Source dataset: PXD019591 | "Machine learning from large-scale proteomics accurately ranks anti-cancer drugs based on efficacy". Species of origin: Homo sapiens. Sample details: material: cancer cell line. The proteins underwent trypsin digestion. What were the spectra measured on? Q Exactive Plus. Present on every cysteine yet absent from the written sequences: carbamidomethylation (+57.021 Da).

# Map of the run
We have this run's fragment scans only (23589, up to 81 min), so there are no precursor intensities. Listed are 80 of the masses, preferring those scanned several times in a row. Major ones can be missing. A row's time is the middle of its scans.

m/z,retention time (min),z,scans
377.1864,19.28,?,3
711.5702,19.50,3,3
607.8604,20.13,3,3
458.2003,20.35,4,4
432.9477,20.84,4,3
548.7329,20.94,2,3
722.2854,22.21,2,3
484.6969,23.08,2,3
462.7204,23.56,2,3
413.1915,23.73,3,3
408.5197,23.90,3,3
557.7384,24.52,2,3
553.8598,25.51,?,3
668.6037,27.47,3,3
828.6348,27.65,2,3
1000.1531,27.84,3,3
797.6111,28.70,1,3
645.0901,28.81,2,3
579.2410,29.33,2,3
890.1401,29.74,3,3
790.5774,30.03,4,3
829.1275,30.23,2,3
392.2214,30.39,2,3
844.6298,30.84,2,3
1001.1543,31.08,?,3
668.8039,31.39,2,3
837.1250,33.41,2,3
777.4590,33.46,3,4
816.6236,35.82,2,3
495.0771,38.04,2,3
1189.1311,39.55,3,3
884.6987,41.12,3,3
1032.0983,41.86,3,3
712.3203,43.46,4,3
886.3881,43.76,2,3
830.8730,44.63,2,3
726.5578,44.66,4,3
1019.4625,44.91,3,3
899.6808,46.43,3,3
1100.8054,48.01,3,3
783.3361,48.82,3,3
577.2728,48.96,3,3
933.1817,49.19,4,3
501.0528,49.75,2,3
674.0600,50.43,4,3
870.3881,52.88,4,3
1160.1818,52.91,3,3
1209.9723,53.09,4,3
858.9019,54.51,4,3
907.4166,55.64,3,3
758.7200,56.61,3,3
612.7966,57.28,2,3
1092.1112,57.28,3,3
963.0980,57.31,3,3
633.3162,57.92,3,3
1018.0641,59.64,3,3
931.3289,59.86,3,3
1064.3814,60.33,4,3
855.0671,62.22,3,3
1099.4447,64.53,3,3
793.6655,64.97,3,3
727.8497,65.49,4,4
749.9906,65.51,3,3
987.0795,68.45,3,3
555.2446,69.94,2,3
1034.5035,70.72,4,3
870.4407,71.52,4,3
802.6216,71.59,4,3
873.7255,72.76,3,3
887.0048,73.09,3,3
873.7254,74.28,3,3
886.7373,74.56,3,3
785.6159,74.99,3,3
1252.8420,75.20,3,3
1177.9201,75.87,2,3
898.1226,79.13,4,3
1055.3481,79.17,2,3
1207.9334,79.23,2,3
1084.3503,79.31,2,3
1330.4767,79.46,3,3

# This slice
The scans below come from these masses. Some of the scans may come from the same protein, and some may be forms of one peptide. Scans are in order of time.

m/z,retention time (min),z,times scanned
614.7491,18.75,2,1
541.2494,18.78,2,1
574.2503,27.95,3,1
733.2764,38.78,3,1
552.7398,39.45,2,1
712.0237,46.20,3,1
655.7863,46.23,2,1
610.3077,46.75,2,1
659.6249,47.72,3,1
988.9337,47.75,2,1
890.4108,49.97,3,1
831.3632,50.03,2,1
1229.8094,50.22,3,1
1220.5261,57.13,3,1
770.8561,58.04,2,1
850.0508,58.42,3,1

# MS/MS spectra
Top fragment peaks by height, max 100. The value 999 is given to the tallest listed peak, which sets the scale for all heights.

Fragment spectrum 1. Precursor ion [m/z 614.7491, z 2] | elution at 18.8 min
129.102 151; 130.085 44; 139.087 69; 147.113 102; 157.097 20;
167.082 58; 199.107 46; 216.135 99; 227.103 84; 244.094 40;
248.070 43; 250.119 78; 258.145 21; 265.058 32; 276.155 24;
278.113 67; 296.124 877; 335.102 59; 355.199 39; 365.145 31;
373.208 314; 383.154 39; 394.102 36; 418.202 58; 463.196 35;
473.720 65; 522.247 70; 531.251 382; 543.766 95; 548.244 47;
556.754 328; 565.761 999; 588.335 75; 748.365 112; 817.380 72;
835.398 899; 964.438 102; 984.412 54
Candidate peptides:
* S[Phospho]PESCSKPEK (confident, 99%)
Ion assignments:
  147.113 y(1)
  276.155 y(2)
  373.208 y(3)
  588.335 y(5)
  748.365 y(6)
  835.398 y(7)
  418.202 y(7)++
  964.438 y(8)
  531.251 y(9)++
  265.058 b(2)
  394.102 b(3)
  129.102 y(1)-H2O
  130.085 y(1)-NH3
  258.145 y(2)-H2O
  355.199 y(3)-H2O
  817.380 y(7)-H2O
  473.720 y(8)-H2O++
  522.247 y(9)-H2O++
  167.082 b(2)-H3PO4
  296.124 b(3)-H3PO4
  383.154 b(4)-H3PO4
  984.412 b(9)-H3PO4
  565.761 parent-H3PO4++
  199.107 int. PE-CO
  216.135 int. SK
  227.103 int. PE
  248.070 int. SC
  335.102 int. SCS
  463.196 int. SCSK

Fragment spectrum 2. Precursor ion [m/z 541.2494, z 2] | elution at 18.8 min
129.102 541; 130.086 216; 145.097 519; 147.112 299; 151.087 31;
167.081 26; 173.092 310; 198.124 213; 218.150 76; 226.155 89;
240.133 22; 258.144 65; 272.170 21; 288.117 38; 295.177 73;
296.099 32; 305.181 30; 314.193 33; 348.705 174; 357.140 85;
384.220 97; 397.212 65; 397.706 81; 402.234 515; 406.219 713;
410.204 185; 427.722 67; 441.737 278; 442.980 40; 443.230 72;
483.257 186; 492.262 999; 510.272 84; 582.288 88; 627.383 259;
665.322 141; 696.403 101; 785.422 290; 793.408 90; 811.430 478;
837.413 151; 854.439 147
Candidate peptides:
* TADS[Phospho]PKPSAK (confident, 99%)
Ion assignments:
  147.112 y(1)
  218.150 y(2)
  305.181 y(3)
  402.234 y(4)
  627.383 y(6)
  314.193 y(6)++
  173.092 b(2)
  288.117 b(3)
  129.102 y(1)-H2O
  130.086 y(1)-NH3
  384.220 y(4)-H2O
  696.403 y(7)-H3PO4
  348.705 y(7)-H3PO4++
  811.430 y(8)-H3PO4
  406.219 y(8)-H3PO4++
  441.737 y(9)-H3PO4++
  357.140 b(4)-H3PO4
  582.288 b(6)-H3PO4
  837.413 b(9)-H3PO4
  145.097 a(2)
  492.262 parent-H3PO4++
  226.155 int. PK

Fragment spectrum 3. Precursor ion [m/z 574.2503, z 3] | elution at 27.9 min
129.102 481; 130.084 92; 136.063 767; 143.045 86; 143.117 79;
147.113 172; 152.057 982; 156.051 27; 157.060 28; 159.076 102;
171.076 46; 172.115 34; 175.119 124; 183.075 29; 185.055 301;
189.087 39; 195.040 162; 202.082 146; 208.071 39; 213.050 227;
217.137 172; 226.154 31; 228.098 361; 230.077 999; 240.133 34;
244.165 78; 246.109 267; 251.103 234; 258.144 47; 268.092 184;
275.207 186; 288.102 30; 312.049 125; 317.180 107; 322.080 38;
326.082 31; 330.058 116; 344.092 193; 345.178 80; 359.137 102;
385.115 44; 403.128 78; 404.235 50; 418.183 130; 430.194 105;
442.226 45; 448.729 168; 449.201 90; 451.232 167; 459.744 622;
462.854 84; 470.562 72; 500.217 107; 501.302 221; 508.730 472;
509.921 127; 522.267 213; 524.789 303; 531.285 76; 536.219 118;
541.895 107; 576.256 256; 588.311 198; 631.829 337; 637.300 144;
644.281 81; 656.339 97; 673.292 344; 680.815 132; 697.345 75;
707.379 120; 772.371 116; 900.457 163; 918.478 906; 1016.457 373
Candidate peptides:
* DNMSSAVPNHS[Phospho]PEKK (confident, 99%)
Ion assignments:
  147.113 y(1)
  275.207 y(2)
  501.302 y(4)
  1016.457 y(8)
  508.730 y(8)++
  637.300 y(11)++
  680.815 y(12)++
  230.077 b(2)
  129.102 y(1)-H2O
  130.084 y(1)-NH3
  707.379 y(6)-H3PO4
  918.478 y(8)-H3PO4
  459.744 y(8)-H3PO4++
  500.217 y(8)-NH3++
  588.311 y(11)-H3PO4++
  631.829 y(12)-H3PO4++
  697.345 y(13)-H3PO4++
  213.050 b(2)-NH3
  344.092 b(3)-NH3
  202.082 a(2)
  159.076 int. SA
  228.098 int. SSA-H2O
  240.133 int. EK-H2O
  246.109 int. SSA
  258.144 int. EK
  345.178 int. SSAV

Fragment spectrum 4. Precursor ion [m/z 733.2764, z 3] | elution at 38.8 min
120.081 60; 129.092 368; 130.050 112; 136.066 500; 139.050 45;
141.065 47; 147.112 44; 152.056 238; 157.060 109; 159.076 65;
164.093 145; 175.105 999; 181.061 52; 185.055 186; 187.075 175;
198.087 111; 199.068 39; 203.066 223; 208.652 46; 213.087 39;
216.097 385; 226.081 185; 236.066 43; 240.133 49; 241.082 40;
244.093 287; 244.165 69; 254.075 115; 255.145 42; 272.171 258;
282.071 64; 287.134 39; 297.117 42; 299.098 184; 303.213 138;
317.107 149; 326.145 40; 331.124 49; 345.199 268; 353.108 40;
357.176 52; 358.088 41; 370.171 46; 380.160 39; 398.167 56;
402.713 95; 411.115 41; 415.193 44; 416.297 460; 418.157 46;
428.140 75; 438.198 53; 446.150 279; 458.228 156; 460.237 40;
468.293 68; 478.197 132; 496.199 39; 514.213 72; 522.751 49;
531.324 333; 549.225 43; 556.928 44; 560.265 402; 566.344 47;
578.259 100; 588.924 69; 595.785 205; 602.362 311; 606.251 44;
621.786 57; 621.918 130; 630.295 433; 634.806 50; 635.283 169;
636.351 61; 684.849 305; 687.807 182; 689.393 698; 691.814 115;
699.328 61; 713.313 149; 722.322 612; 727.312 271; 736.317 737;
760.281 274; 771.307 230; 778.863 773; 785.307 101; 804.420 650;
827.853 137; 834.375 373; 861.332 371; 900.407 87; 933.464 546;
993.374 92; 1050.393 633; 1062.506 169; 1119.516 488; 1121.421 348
Candidate peptides:
* DSNELS[Phospho]DS[Phospho]AGEEDSADLKR (confident, 99%)
Ion assignments:
  303.213 y(2)
  416.297 y(3)
  208.652 y(3)++
  531.324 y(4)
  602.362 y(5)
  689.393 y(6)
  345.199 y(6)++
  804.420 y(7)
  402.713 y(7)++
  933.464 y(8)
  1062.506 y(9)
  1119.516 y(10)
  560.265 y(10)++
  595.785 y(11)++
  203.066 b(2)
  317.107 b(3)
  446.150 b(4)
  458.228 y(8)-H2O++
  522.751 y(9)-H2O++
  630.295 y(12)-H3PO4++
  687.807 y(13)-H3PO4++
  771.307 y(14)-H3PO4++
  827.853 y(15)-H3PO4++
  185.055 b(2)-H2O
  299.098 b(3)-H2O
  428.140 b(4)-H2O
  418.157 a(4)
  331.124 int. SNE
  357.176 int. NEL

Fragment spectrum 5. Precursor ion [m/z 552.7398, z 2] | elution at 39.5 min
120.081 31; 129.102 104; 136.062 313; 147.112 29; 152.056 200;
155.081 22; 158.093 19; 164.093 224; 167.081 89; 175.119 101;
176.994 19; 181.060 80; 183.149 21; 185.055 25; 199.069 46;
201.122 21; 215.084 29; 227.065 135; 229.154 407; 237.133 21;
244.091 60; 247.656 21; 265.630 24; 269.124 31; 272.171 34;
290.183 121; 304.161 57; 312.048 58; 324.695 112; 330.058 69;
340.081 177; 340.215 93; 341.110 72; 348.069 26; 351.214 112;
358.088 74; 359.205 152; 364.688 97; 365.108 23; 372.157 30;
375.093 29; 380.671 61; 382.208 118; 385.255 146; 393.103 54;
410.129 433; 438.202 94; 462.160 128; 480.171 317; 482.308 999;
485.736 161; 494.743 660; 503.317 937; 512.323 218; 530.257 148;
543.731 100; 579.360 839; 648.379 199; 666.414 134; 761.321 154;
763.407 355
Candidate peptides:
* QDDS[Phospho]PPRPI (confident, 99%)
Ion assignments:
  229.154 y(2)
  385.255 y(3)
  482.308 y(4)
  579.360 y(5)
  290.183 y(5)++
  244.091 b(2)
  648.379 y(6)-H3PO4
  324.695 y(6)-H3PO4++
  763.407 y(7)-H3PO4
  382.208 y(7)-H3PO4++
  227.065 b(2)-NH3
  341.110 b(3)-H2O
  438.202 b(8)-H3PO4++
  543.731 parent-H2O++
  351.214 int. PPR

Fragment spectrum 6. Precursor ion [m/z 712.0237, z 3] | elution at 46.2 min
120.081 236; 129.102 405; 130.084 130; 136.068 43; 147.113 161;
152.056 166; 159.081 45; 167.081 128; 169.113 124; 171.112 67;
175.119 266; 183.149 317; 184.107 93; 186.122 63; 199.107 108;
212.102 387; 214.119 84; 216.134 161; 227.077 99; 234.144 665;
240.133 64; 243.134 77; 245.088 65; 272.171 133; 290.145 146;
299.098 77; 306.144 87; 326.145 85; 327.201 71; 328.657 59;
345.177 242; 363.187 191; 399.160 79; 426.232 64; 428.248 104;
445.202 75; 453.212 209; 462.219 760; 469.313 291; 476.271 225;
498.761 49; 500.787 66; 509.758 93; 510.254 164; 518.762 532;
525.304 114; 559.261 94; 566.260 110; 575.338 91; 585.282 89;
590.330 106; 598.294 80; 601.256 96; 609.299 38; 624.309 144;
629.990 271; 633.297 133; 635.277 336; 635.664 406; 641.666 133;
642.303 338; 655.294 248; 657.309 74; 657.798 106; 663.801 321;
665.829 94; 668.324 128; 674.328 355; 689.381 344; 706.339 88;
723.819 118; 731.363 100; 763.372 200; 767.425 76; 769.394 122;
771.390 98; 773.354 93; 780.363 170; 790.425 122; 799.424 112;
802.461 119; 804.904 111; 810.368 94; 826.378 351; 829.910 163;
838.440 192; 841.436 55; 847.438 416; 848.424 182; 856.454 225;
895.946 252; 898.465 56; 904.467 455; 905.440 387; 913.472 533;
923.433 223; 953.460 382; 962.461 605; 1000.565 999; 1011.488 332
Candidate peptides:
* LPNNSSRPST[Phospho]PTINVLESK (likely, 65%)
* LPNNSSRPS[Phospho]TPTINVLESK (unlikely, 35%)
Ion assignments, taking the likeliest candidate:
  147.113 y(1)
  234.144 y(2)
  363.187 y(3)
  476.271 y(4)
  575.338 y(5)
  689.381 y(6)
  802.461 y(7)
  1000.565 y(9)
  500.787 y(9)++
  804.904 y(14)++
  848.424 y(15)++
  905.440 y(16)++
  962.461 y(17)++
  769.394 b(7)
  780.363 b(14)++
  129.102 y(1)-H2O
  130.084 y(1)-NH3
  216.134 y(2)-H2O
  345.177 y(3)-H2O
  674.328 y(12)-H2O++
  799.424 y(15)-H3PO4++
  856.454 y(16)-H3PO4++
  913.472 y(17)-H3PO4++
  953.460 y(17)-H2O++
  518.762 b(10)-H3PO4++
  657.798 b(12)-H2O++
  183.149 a(2)
  706.339 parent-NH3+++
  171.112 int. PT-CO
  184.107 int. PN-CO
  186.122 int. NV-CO
  199.107 int. PT
  212.102 int. PN
  214.119 int. NV
  243.134 int. LE
  326.145 int. PNN
  327.201 int. INV
  426.232 int. PTIN
  428.248 int. TINV
  525.304 int. PTINV

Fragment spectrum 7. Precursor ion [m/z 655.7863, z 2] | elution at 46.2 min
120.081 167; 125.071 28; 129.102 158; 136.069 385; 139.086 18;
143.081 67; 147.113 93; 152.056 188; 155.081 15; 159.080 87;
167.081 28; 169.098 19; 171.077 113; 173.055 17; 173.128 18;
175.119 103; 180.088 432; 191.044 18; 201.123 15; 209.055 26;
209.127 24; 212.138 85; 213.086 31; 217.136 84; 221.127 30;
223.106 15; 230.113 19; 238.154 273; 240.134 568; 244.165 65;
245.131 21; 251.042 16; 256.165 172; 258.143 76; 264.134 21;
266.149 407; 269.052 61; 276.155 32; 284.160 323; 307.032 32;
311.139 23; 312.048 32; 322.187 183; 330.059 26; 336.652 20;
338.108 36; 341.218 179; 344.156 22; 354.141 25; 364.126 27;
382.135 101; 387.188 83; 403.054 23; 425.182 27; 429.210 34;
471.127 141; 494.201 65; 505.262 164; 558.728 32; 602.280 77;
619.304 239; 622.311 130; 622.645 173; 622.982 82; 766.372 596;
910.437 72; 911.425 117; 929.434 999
Candidate peptides:
* S[Phospho]TLYFNTQEK (possible, 55%)
* ST[Phospho]LYFNTQEK (possible, 45%)
Ion assignments, taking the likeliest candidate:
  147.113 y(1)
  276.155 y(2)
  505.262 y(4)
  619.304 y(5)
  766.372 y(6)
  929.434 y(7)
  269.052 b(2)
  382.135 b(3)
  129.102 y(1)-H2O
  258.143 y(2)-H2O
  387.188 y(3)-NH3
  602.280 y(5)-NH3
  911.425 y(7)-H2O
  171.077 b(2)-H3PO4
  251.042 b(2)-H2O
  284.160 b(3)-H3PO4
  364.126 b(3)-H2O
  354.141 a(3)
  230.113 int. TQ
  311.139 int. YF
  344.156 int. NTQ
  425.182 int. YFN
  120.081 immonium F

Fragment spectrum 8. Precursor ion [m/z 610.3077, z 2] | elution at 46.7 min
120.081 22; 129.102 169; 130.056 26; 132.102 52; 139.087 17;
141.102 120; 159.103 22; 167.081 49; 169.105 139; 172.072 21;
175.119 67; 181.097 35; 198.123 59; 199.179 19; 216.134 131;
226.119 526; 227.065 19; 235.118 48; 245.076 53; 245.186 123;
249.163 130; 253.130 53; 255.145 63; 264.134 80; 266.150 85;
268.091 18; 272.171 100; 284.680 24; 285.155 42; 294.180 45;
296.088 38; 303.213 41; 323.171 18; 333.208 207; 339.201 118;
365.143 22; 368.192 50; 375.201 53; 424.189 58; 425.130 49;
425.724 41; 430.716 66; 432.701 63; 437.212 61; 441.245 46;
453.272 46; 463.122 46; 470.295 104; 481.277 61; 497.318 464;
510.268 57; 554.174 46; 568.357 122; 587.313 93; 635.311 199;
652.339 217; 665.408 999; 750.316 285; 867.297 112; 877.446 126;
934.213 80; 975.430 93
Candidate peptides:
* SKS[Phospho]PVGNPQLI (probable, 90%)
* S[Phospho]KSPVGNPQLI (unlikely, 5%)
Ion assignments, taking the likeliest candidate:
  132.102 y(1)
  245.186 y(2)
  470.295 y(4)
  216.134 b(2)
  750.316 b(7)
  424.189 b(8)++
  975.430 b(9)
  453.272 y(4)-NH3
  198.123 b(2)-H2O
  285.155 b(3)-H3PO4
  481.277 b(5)-H3PO4
  652.339 b(7)-H3PO4
  375.201 b(8)-H3PO4++
  877.446 b(9)-H3PO4
  339.201 int. PQL
  368.192 int. PVGN

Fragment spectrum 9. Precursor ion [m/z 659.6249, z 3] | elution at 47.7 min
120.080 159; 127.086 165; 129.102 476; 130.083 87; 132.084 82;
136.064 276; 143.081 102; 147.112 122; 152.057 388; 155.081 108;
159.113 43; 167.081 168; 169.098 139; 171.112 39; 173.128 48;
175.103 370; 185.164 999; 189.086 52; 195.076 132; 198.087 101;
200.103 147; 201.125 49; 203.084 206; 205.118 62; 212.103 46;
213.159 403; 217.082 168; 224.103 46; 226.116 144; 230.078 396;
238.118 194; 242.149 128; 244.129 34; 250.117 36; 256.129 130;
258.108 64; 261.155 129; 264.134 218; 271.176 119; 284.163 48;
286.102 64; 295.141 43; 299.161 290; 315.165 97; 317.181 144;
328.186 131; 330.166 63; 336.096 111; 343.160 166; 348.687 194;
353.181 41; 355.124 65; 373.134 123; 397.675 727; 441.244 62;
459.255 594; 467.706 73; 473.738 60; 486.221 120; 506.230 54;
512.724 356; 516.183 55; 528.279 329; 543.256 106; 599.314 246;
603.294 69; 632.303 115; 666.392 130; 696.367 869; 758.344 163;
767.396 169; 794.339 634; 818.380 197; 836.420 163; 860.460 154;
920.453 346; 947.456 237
Candidate peptides:
* VLDTSSLT[Phospho]QSAPAS[Phospho]PTNK (possible, 50%)
* VLDTSSLTQS[Phospho]APAS[Phospho]PTNK (possible, 45%)
Ion assignments, taking the likeliest candidate:
  147.112 y(1)
  261.155 y(2)
  459.255 y(4)
  794.339 y(7)
  397.675 y(7)++
  213.159 b(2)
  328.186 b(3)
  603.294 b(6)
  129.102 y(1)-H2O
  244.129 y(2)-NH3
  441.244 y(4)-H2O
  528.279 y(5)-H3PO4
  599.314 y(6)-H3PO4
  696.367 y(7)-H3PO4
  348.687 y(7)-H3PO4++
  767.396 y(8)-H3PO4
  467.706 y(9)-H2O++
  185.164 a(2)
  169.098 int. AP
  173.128 int. SL-CO
  189.086 int. TS
  201.125 int. SL
  217.082 int. DT
  238.118 int. SAP-H2O
  256.129 int. SAP
  330.166 int. LDT
  336.096 int. PAS[Phospho]

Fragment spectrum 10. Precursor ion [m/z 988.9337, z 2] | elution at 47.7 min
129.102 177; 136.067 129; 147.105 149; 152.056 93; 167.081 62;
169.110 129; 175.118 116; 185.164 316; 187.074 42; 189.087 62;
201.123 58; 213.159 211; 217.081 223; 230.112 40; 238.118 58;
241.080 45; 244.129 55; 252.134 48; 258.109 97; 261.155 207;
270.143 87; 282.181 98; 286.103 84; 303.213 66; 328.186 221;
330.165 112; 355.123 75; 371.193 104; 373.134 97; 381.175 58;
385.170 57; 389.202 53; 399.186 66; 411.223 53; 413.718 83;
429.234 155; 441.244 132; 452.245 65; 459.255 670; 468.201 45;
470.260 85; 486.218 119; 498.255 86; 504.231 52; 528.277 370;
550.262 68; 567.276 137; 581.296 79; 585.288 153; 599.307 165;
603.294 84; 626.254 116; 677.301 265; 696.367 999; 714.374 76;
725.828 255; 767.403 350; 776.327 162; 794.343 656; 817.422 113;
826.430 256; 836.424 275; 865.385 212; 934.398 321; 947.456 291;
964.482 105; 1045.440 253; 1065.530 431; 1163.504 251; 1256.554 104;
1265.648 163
Candidate peptides:
* VLDTSSLTQS[Phospho]APAS[Phospho]PTNK (likely, 75%)
* VLDTSSLT[Phospho]QSAPAS[Phospho]PTNK (unlikely, 25%)
Ion assignments, taking the likeliest candidate:
  261.155 y(2)
  459.255 y(4)
  626.254 y(5)
  794.343 y(7)
  865.385 y(8)
  213.159 b(2)
  328.186 b(3)
  429.234 b(4)
  603.294 b(6)
  817.422 b(8)
  129.102 y(1)-H2O
  244.129 y(2)-NH3
  441.244 y(4)-H2O
  528.277 y(5)-H3PO4
  696.367 y(7)-H3PO4
  776.327 y(7)-H2O
  767.403 y(8)-H3PO4
  934.398 y(9)-H3PO4
  1163.504 y(11)-H3PO4
  725.828 y(14)-H3PO4++
  411.223 b(4)-H2O
  498.255 b(5)-H2O
  585.288 b(6)-H2O
  185.164 a(2)
  189.087 int. TS
  201.123 int. SL
  217.081 int. DT
  230.112 int. TQ
  330.165 int. LDT
  389.202 int. TSSL

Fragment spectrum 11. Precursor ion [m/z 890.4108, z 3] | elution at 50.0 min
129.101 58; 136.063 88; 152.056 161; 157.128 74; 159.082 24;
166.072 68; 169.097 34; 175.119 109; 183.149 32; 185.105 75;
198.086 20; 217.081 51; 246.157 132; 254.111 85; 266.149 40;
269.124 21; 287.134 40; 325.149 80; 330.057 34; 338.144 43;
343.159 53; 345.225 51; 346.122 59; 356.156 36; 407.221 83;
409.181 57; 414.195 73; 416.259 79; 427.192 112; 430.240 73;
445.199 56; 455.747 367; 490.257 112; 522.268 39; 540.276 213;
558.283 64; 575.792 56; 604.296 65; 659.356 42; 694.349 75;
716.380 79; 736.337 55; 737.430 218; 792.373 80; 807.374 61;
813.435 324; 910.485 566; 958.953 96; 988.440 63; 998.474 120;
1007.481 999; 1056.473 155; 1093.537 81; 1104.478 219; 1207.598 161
Candidate peptides:
* ALSGAGTPPAGGGAGGGGAGGGGS[Phospho]PPGGWAVAR (probable, 90%)
Ion assignments:
  175.119 y(1)
  246.157 y(2)
  345.225 y(3)
  416.259 y(4)
  659.356 y(6)
  716.380 y(7)
  813.435 y(8)
  407.221 y(8)++
  910.485 y(9)
  455.747 y(9)++
  1056.473 y(26)++
  558.283 b(7)
  490.257 y(10)-H3PO4++
  1093.537 y(12)-H3PO4
  575.792 y(13)-H3PO4++
  1207.598 y(14)-H3PO4
  604.296 y(14)-H3PO4++
  958.953 y(25)-H3PO4++
  1007.481 y(26)-H3PO4++
  540.276 b(7)-H2O
  169.097 int. PA
  266.149 int. PPA
  287.134 int. GAGT

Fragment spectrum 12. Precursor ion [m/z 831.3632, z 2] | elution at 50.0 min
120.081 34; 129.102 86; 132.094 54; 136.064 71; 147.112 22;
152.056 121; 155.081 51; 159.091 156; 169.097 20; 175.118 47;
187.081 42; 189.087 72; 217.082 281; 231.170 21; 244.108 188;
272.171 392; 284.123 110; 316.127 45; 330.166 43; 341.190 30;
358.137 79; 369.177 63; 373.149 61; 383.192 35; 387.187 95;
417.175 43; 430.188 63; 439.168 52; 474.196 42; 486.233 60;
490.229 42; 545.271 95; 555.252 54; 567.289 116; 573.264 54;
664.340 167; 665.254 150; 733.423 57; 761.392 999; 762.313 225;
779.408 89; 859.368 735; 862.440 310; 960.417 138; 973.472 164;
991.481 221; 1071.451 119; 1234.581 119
Candidate peptides:
* SEIGWETPPPES[Phospho]PR (confident, 99%)
Ion assignments:
  175.118 y(1)
  272.171 y(2)
  439.168 y(3)
  762.313 y(6)
  859.368 y(7)
  430.188 y(7)++
  960.417 y(8)
  217.082 b(2)
  330.166 b(3)
  387.187 b(4)
  573.264 b(5)
  341.190 y(3)-H3PO4
  567.289 y(5)-H3PO4
  664.340 y(6)-H3PO4
  761.392 y(7)-H3PO4
  862.440 y(8)-H3PO4
  991.481 y(9)-H3PO4
  1071.451 y(9)-H2O
  1234.581 y(11)-H3PO4
  369.177 b(4)-H2O
  555.252 b(5)-H2O
  189.087 a(2)
  545.271 a(5)
  244.108 int. GW
  316.127 int. WE
  373.149 int. GWE
  417.175 int. WET
  474.196 int. GWET
  486.233 int. EIGW
  159.091 immonium W

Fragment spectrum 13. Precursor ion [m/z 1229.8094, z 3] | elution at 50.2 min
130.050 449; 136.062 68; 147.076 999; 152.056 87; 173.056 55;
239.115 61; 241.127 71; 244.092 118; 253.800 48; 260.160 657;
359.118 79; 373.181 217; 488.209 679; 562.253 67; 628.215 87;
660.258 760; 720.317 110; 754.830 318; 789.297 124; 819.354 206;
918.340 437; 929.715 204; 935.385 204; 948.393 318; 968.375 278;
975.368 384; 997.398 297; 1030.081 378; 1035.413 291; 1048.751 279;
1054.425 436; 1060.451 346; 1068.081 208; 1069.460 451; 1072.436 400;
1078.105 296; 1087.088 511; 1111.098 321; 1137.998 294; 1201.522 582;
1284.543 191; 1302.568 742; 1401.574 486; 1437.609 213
Candidate peptides:
* TRDDGDEEGLLTHS[Phospho]EEELEHS[Phospho]QDTDADDGALQ (possible, 50%)
* TRDDGDEEGLLTHS[Phospho]EEELEHSQDT[Phospho]DADDGALQ (possible, 50%)
Ion assignments, taking the likeliest candidate:
  147.076 y(1)
  260.160 y(2)
  373.181 b(3)
  488.209 b(4)
  660.258 b(6)
  789.297 b(7)
  918.340 b(8)
  975.368 b(9)
  1201.522 b(11)
  1302.568 b(12)
  720.317 b(13)++
  997.398 b(17)++
  130.050 y(1)-NH3
  241.127 b(2)-NH3
  754.830 b(14)-H3PO4++
  819.354 b(15)-H3PO4++
  948.393 b(17)-H3PO4++
  1069.460 b(19)-H3PO4++
  1137.998 b(20)-H3PO4++
  173.056 int. DG
  239.115 int. TH
  244.092 int. QD
  359.118 int. ADDG

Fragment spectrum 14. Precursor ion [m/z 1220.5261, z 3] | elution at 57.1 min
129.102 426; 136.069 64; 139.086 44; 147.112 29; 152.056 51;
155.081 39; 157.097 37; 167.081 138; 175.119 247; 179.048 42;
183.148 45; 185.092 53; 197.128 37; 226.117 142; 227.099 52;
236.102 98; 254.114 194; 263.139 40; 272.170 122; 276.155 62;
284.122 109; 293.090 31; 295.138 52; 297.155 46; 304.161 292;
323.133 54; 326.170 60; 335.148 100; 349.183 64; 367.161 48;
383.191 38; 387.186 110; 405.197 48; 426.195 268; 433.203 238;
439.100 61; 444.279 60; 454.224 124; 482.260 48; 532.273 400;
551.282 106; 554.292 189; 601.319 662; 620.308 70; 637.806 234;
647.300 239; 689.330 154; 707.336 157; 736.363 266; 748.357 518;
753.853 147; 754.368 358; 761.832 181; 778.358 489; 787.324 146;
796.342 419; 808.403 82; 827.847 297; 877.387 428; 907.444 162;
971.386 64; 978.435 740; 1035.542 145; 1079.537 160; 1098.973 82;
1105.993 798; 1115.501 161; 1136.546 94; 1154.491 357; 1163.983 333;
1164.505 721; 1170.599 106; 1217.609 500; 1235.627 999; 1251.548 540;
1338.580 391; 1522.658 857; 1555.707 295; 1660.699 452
Candidate peptides:
* EAKPGAAEPEVGVPSSLS[Phospho]PSS[Phospho]PSSSWTETDVEER (possible, 55%)
* EAKPGAAEPEVGVPSS[Phospho]LSPSS[Phospho]PSSSWTETDVEER (unlikely, 15%)
* EAKPGAAEPEVGVPS[Phospho]SLSPSS[Phospho]PSSSWTETDVEER (unlikely, 10%)
* EAKPGAAEPEVGVPSSLSPS[Phospho]S[Phospho]PSSSWTETDVEER (unlikely, 5%)
Ion assignments, taking the likeliest candidate:
  175.119 y(1)
  304.161 y(2)
  433.203 y(3)
  532.273 y(4)
  647.300 y(5)
  877.387 y(7)
  978.435 y(8)
  1164.505 y(9)
  1251.548 y(10)
  1338.580 y(11)
  1522.658 y(13)
  761.832 y(13)++
  554.292 b(6)
  754.368 b(8)
  1079.537 b(11)
  1136.546 b(12)
  1235.627 b(13)
  796.342 y(14)-H3PO4++
  1163.983 y(21)-H3PO4++
  736.363 b(8)-H2O
  1217.609 b(13)-H2O
  129.102 int. VG-CO
  155.081 int. PG
  157.097 int. VG
  167.081 int. PS-H2O
  185.092 int. PS
  197.128 int. VP
  226.117 int. PGA
  297.155 int. PGAA
  326.170 int. PEV
  383.191 int. PEVG
  426.195 int. PGAAE
  482.260 int. PEVGV

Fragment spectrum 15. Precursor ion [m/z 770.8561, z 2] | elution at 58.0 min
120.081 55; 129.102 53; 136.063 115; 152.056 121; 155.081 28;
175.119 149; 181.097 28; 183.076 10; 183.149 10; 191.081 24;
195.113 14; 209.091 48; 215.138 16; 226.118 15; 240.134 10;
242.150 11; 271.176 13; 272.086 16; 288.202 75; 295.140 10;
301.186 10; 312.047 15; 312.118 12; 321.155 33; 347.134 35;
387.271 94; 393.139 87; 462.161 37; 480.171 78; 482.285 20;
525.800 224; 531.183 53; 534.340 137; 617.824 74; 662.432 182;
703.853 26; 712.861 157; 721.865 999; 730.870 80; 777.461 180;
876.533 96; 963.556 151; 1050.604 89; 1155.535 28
Candidate peptides:
* [Gln->pyro-Glu]-QPS[Phospho]DSSVDKFVLR (confident, 99%)
Ion assignments:
  175.119 y(1)
  288.202 y(2)
  387.271 y(3)
  534.340 y(4)
  662.432 y(5)
  777.461 y(6)
  876.533 y(7)
  963.556 y(8)
  482.285 y(8)++
  525.800 y(9)++
  209.091 b(2)
  271.176 y(2)-NH3
  617.824 y(11)-H3PO4++
  191.081 b(2)-H2O
  393.139 b(4)-H3PO4
  480.171 b(5)-H3PO4
  1155.535 b(11)-H3PO4
  181.097 a(2)
  721.865 parent-H3PO4++
  120.081 immonium F

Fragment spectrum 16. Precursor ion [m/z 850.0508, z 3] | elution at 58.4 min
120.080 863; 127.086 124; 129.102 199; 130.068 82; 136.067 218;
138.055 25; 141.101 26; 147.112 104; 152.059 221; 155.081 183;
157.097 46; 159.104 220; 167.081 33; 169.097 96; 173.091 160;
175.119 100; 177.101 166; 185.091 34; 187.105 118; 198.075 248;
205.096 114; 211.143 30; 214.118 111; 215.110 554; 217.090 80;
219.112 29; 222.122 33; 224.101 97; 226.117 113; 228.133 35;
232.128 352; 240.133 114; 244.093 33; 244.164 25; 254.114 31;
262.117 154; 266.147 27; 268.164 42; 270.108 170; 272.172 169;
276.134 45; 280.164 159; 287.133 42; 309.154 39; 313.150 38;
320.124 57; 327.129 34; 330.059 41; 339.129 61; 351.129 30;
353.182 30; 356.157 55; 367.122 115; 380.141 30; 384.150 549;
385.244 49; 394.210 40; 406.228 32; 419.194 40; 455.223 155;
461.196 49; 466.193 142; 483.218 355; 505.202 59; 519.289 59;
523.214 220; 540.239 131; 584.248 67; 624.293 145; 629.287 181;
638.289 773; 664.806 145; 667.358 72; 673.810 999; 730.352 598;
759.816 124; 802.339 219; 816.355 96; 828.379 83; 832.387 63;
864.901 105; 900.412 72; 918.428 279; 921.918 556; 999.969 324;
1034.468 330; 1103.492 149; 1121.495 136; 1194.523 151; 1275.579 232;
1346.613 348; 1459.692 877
Candidate peptides: none found

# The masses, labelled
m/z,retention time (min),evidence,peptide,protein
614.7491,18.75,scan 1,S[Phospho]PESCSKPEK,MLLT1
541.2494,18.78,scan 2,TADS[Phospho]PKPSAK,MLLT1
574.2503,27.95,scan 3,DNMSSAVPNHS[Phospho]PEKK,ARFGAP2
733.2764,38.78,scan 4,DSNELS[Phospho]DS[Phospho]AGEEDSADLKR,MORC2
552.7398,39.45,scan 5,QDDS[Phospho]PPRPI,GPALPP1
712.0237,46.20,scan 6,LPNNSSRPST[Phospho]PTINVLESK (site uncertain),EZH2
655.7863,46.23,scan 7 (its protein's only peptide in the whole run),S[Phospho]TLYFNTQEK (site uncertain),PIGB (rests on one peptide)
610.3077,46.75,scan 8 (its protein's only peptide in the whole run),SKS[Phospho]PVGNPQLI (site uncertain),MARF1 (rests on one peptide)
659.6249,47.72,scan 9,VLDTSSLT[Phospho]QSAPAS[Phospho]PTNK (site uncertain),RPTOR
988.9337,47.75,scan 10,VLDTSSLTQS[Phospho]APAS[Phospho]PTNK (site uncertain),RPTOR
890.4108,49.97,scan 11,ALSGAGTPPAGGGAGGGGAGGGGS[Phospho]PPGGWAVAR,FOXK2
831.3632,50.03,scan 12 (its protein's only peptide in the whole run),SEIGWETPPPES[Phospho]PR,SNTB1 (rests on one peptide)
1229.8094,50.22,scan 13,TRDDGDEEGLLTHS[Phospho]EEELEHS[Phospho]QDTDADDGALQ (site uncertain),RALY
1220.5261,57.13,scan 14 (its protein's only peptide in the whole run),EAKPGAAEPEVGVPSSLS[Phospho]PSS[Phospho]PSSSWTETDVEER (site uncertain),PDE12 (rests on one peptide)
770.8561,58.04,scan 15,[Gln->pyro-Glu]-QPS[Phospho]DSSVDKFVLR,HTT
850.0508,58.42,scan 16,not assigned,-

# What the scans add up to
- Scans 1 and 2: 2 peptides of Protein ENL (MLLT1, Q03111). These scans cover residues 289-298 and 475-484 of its 559 residues.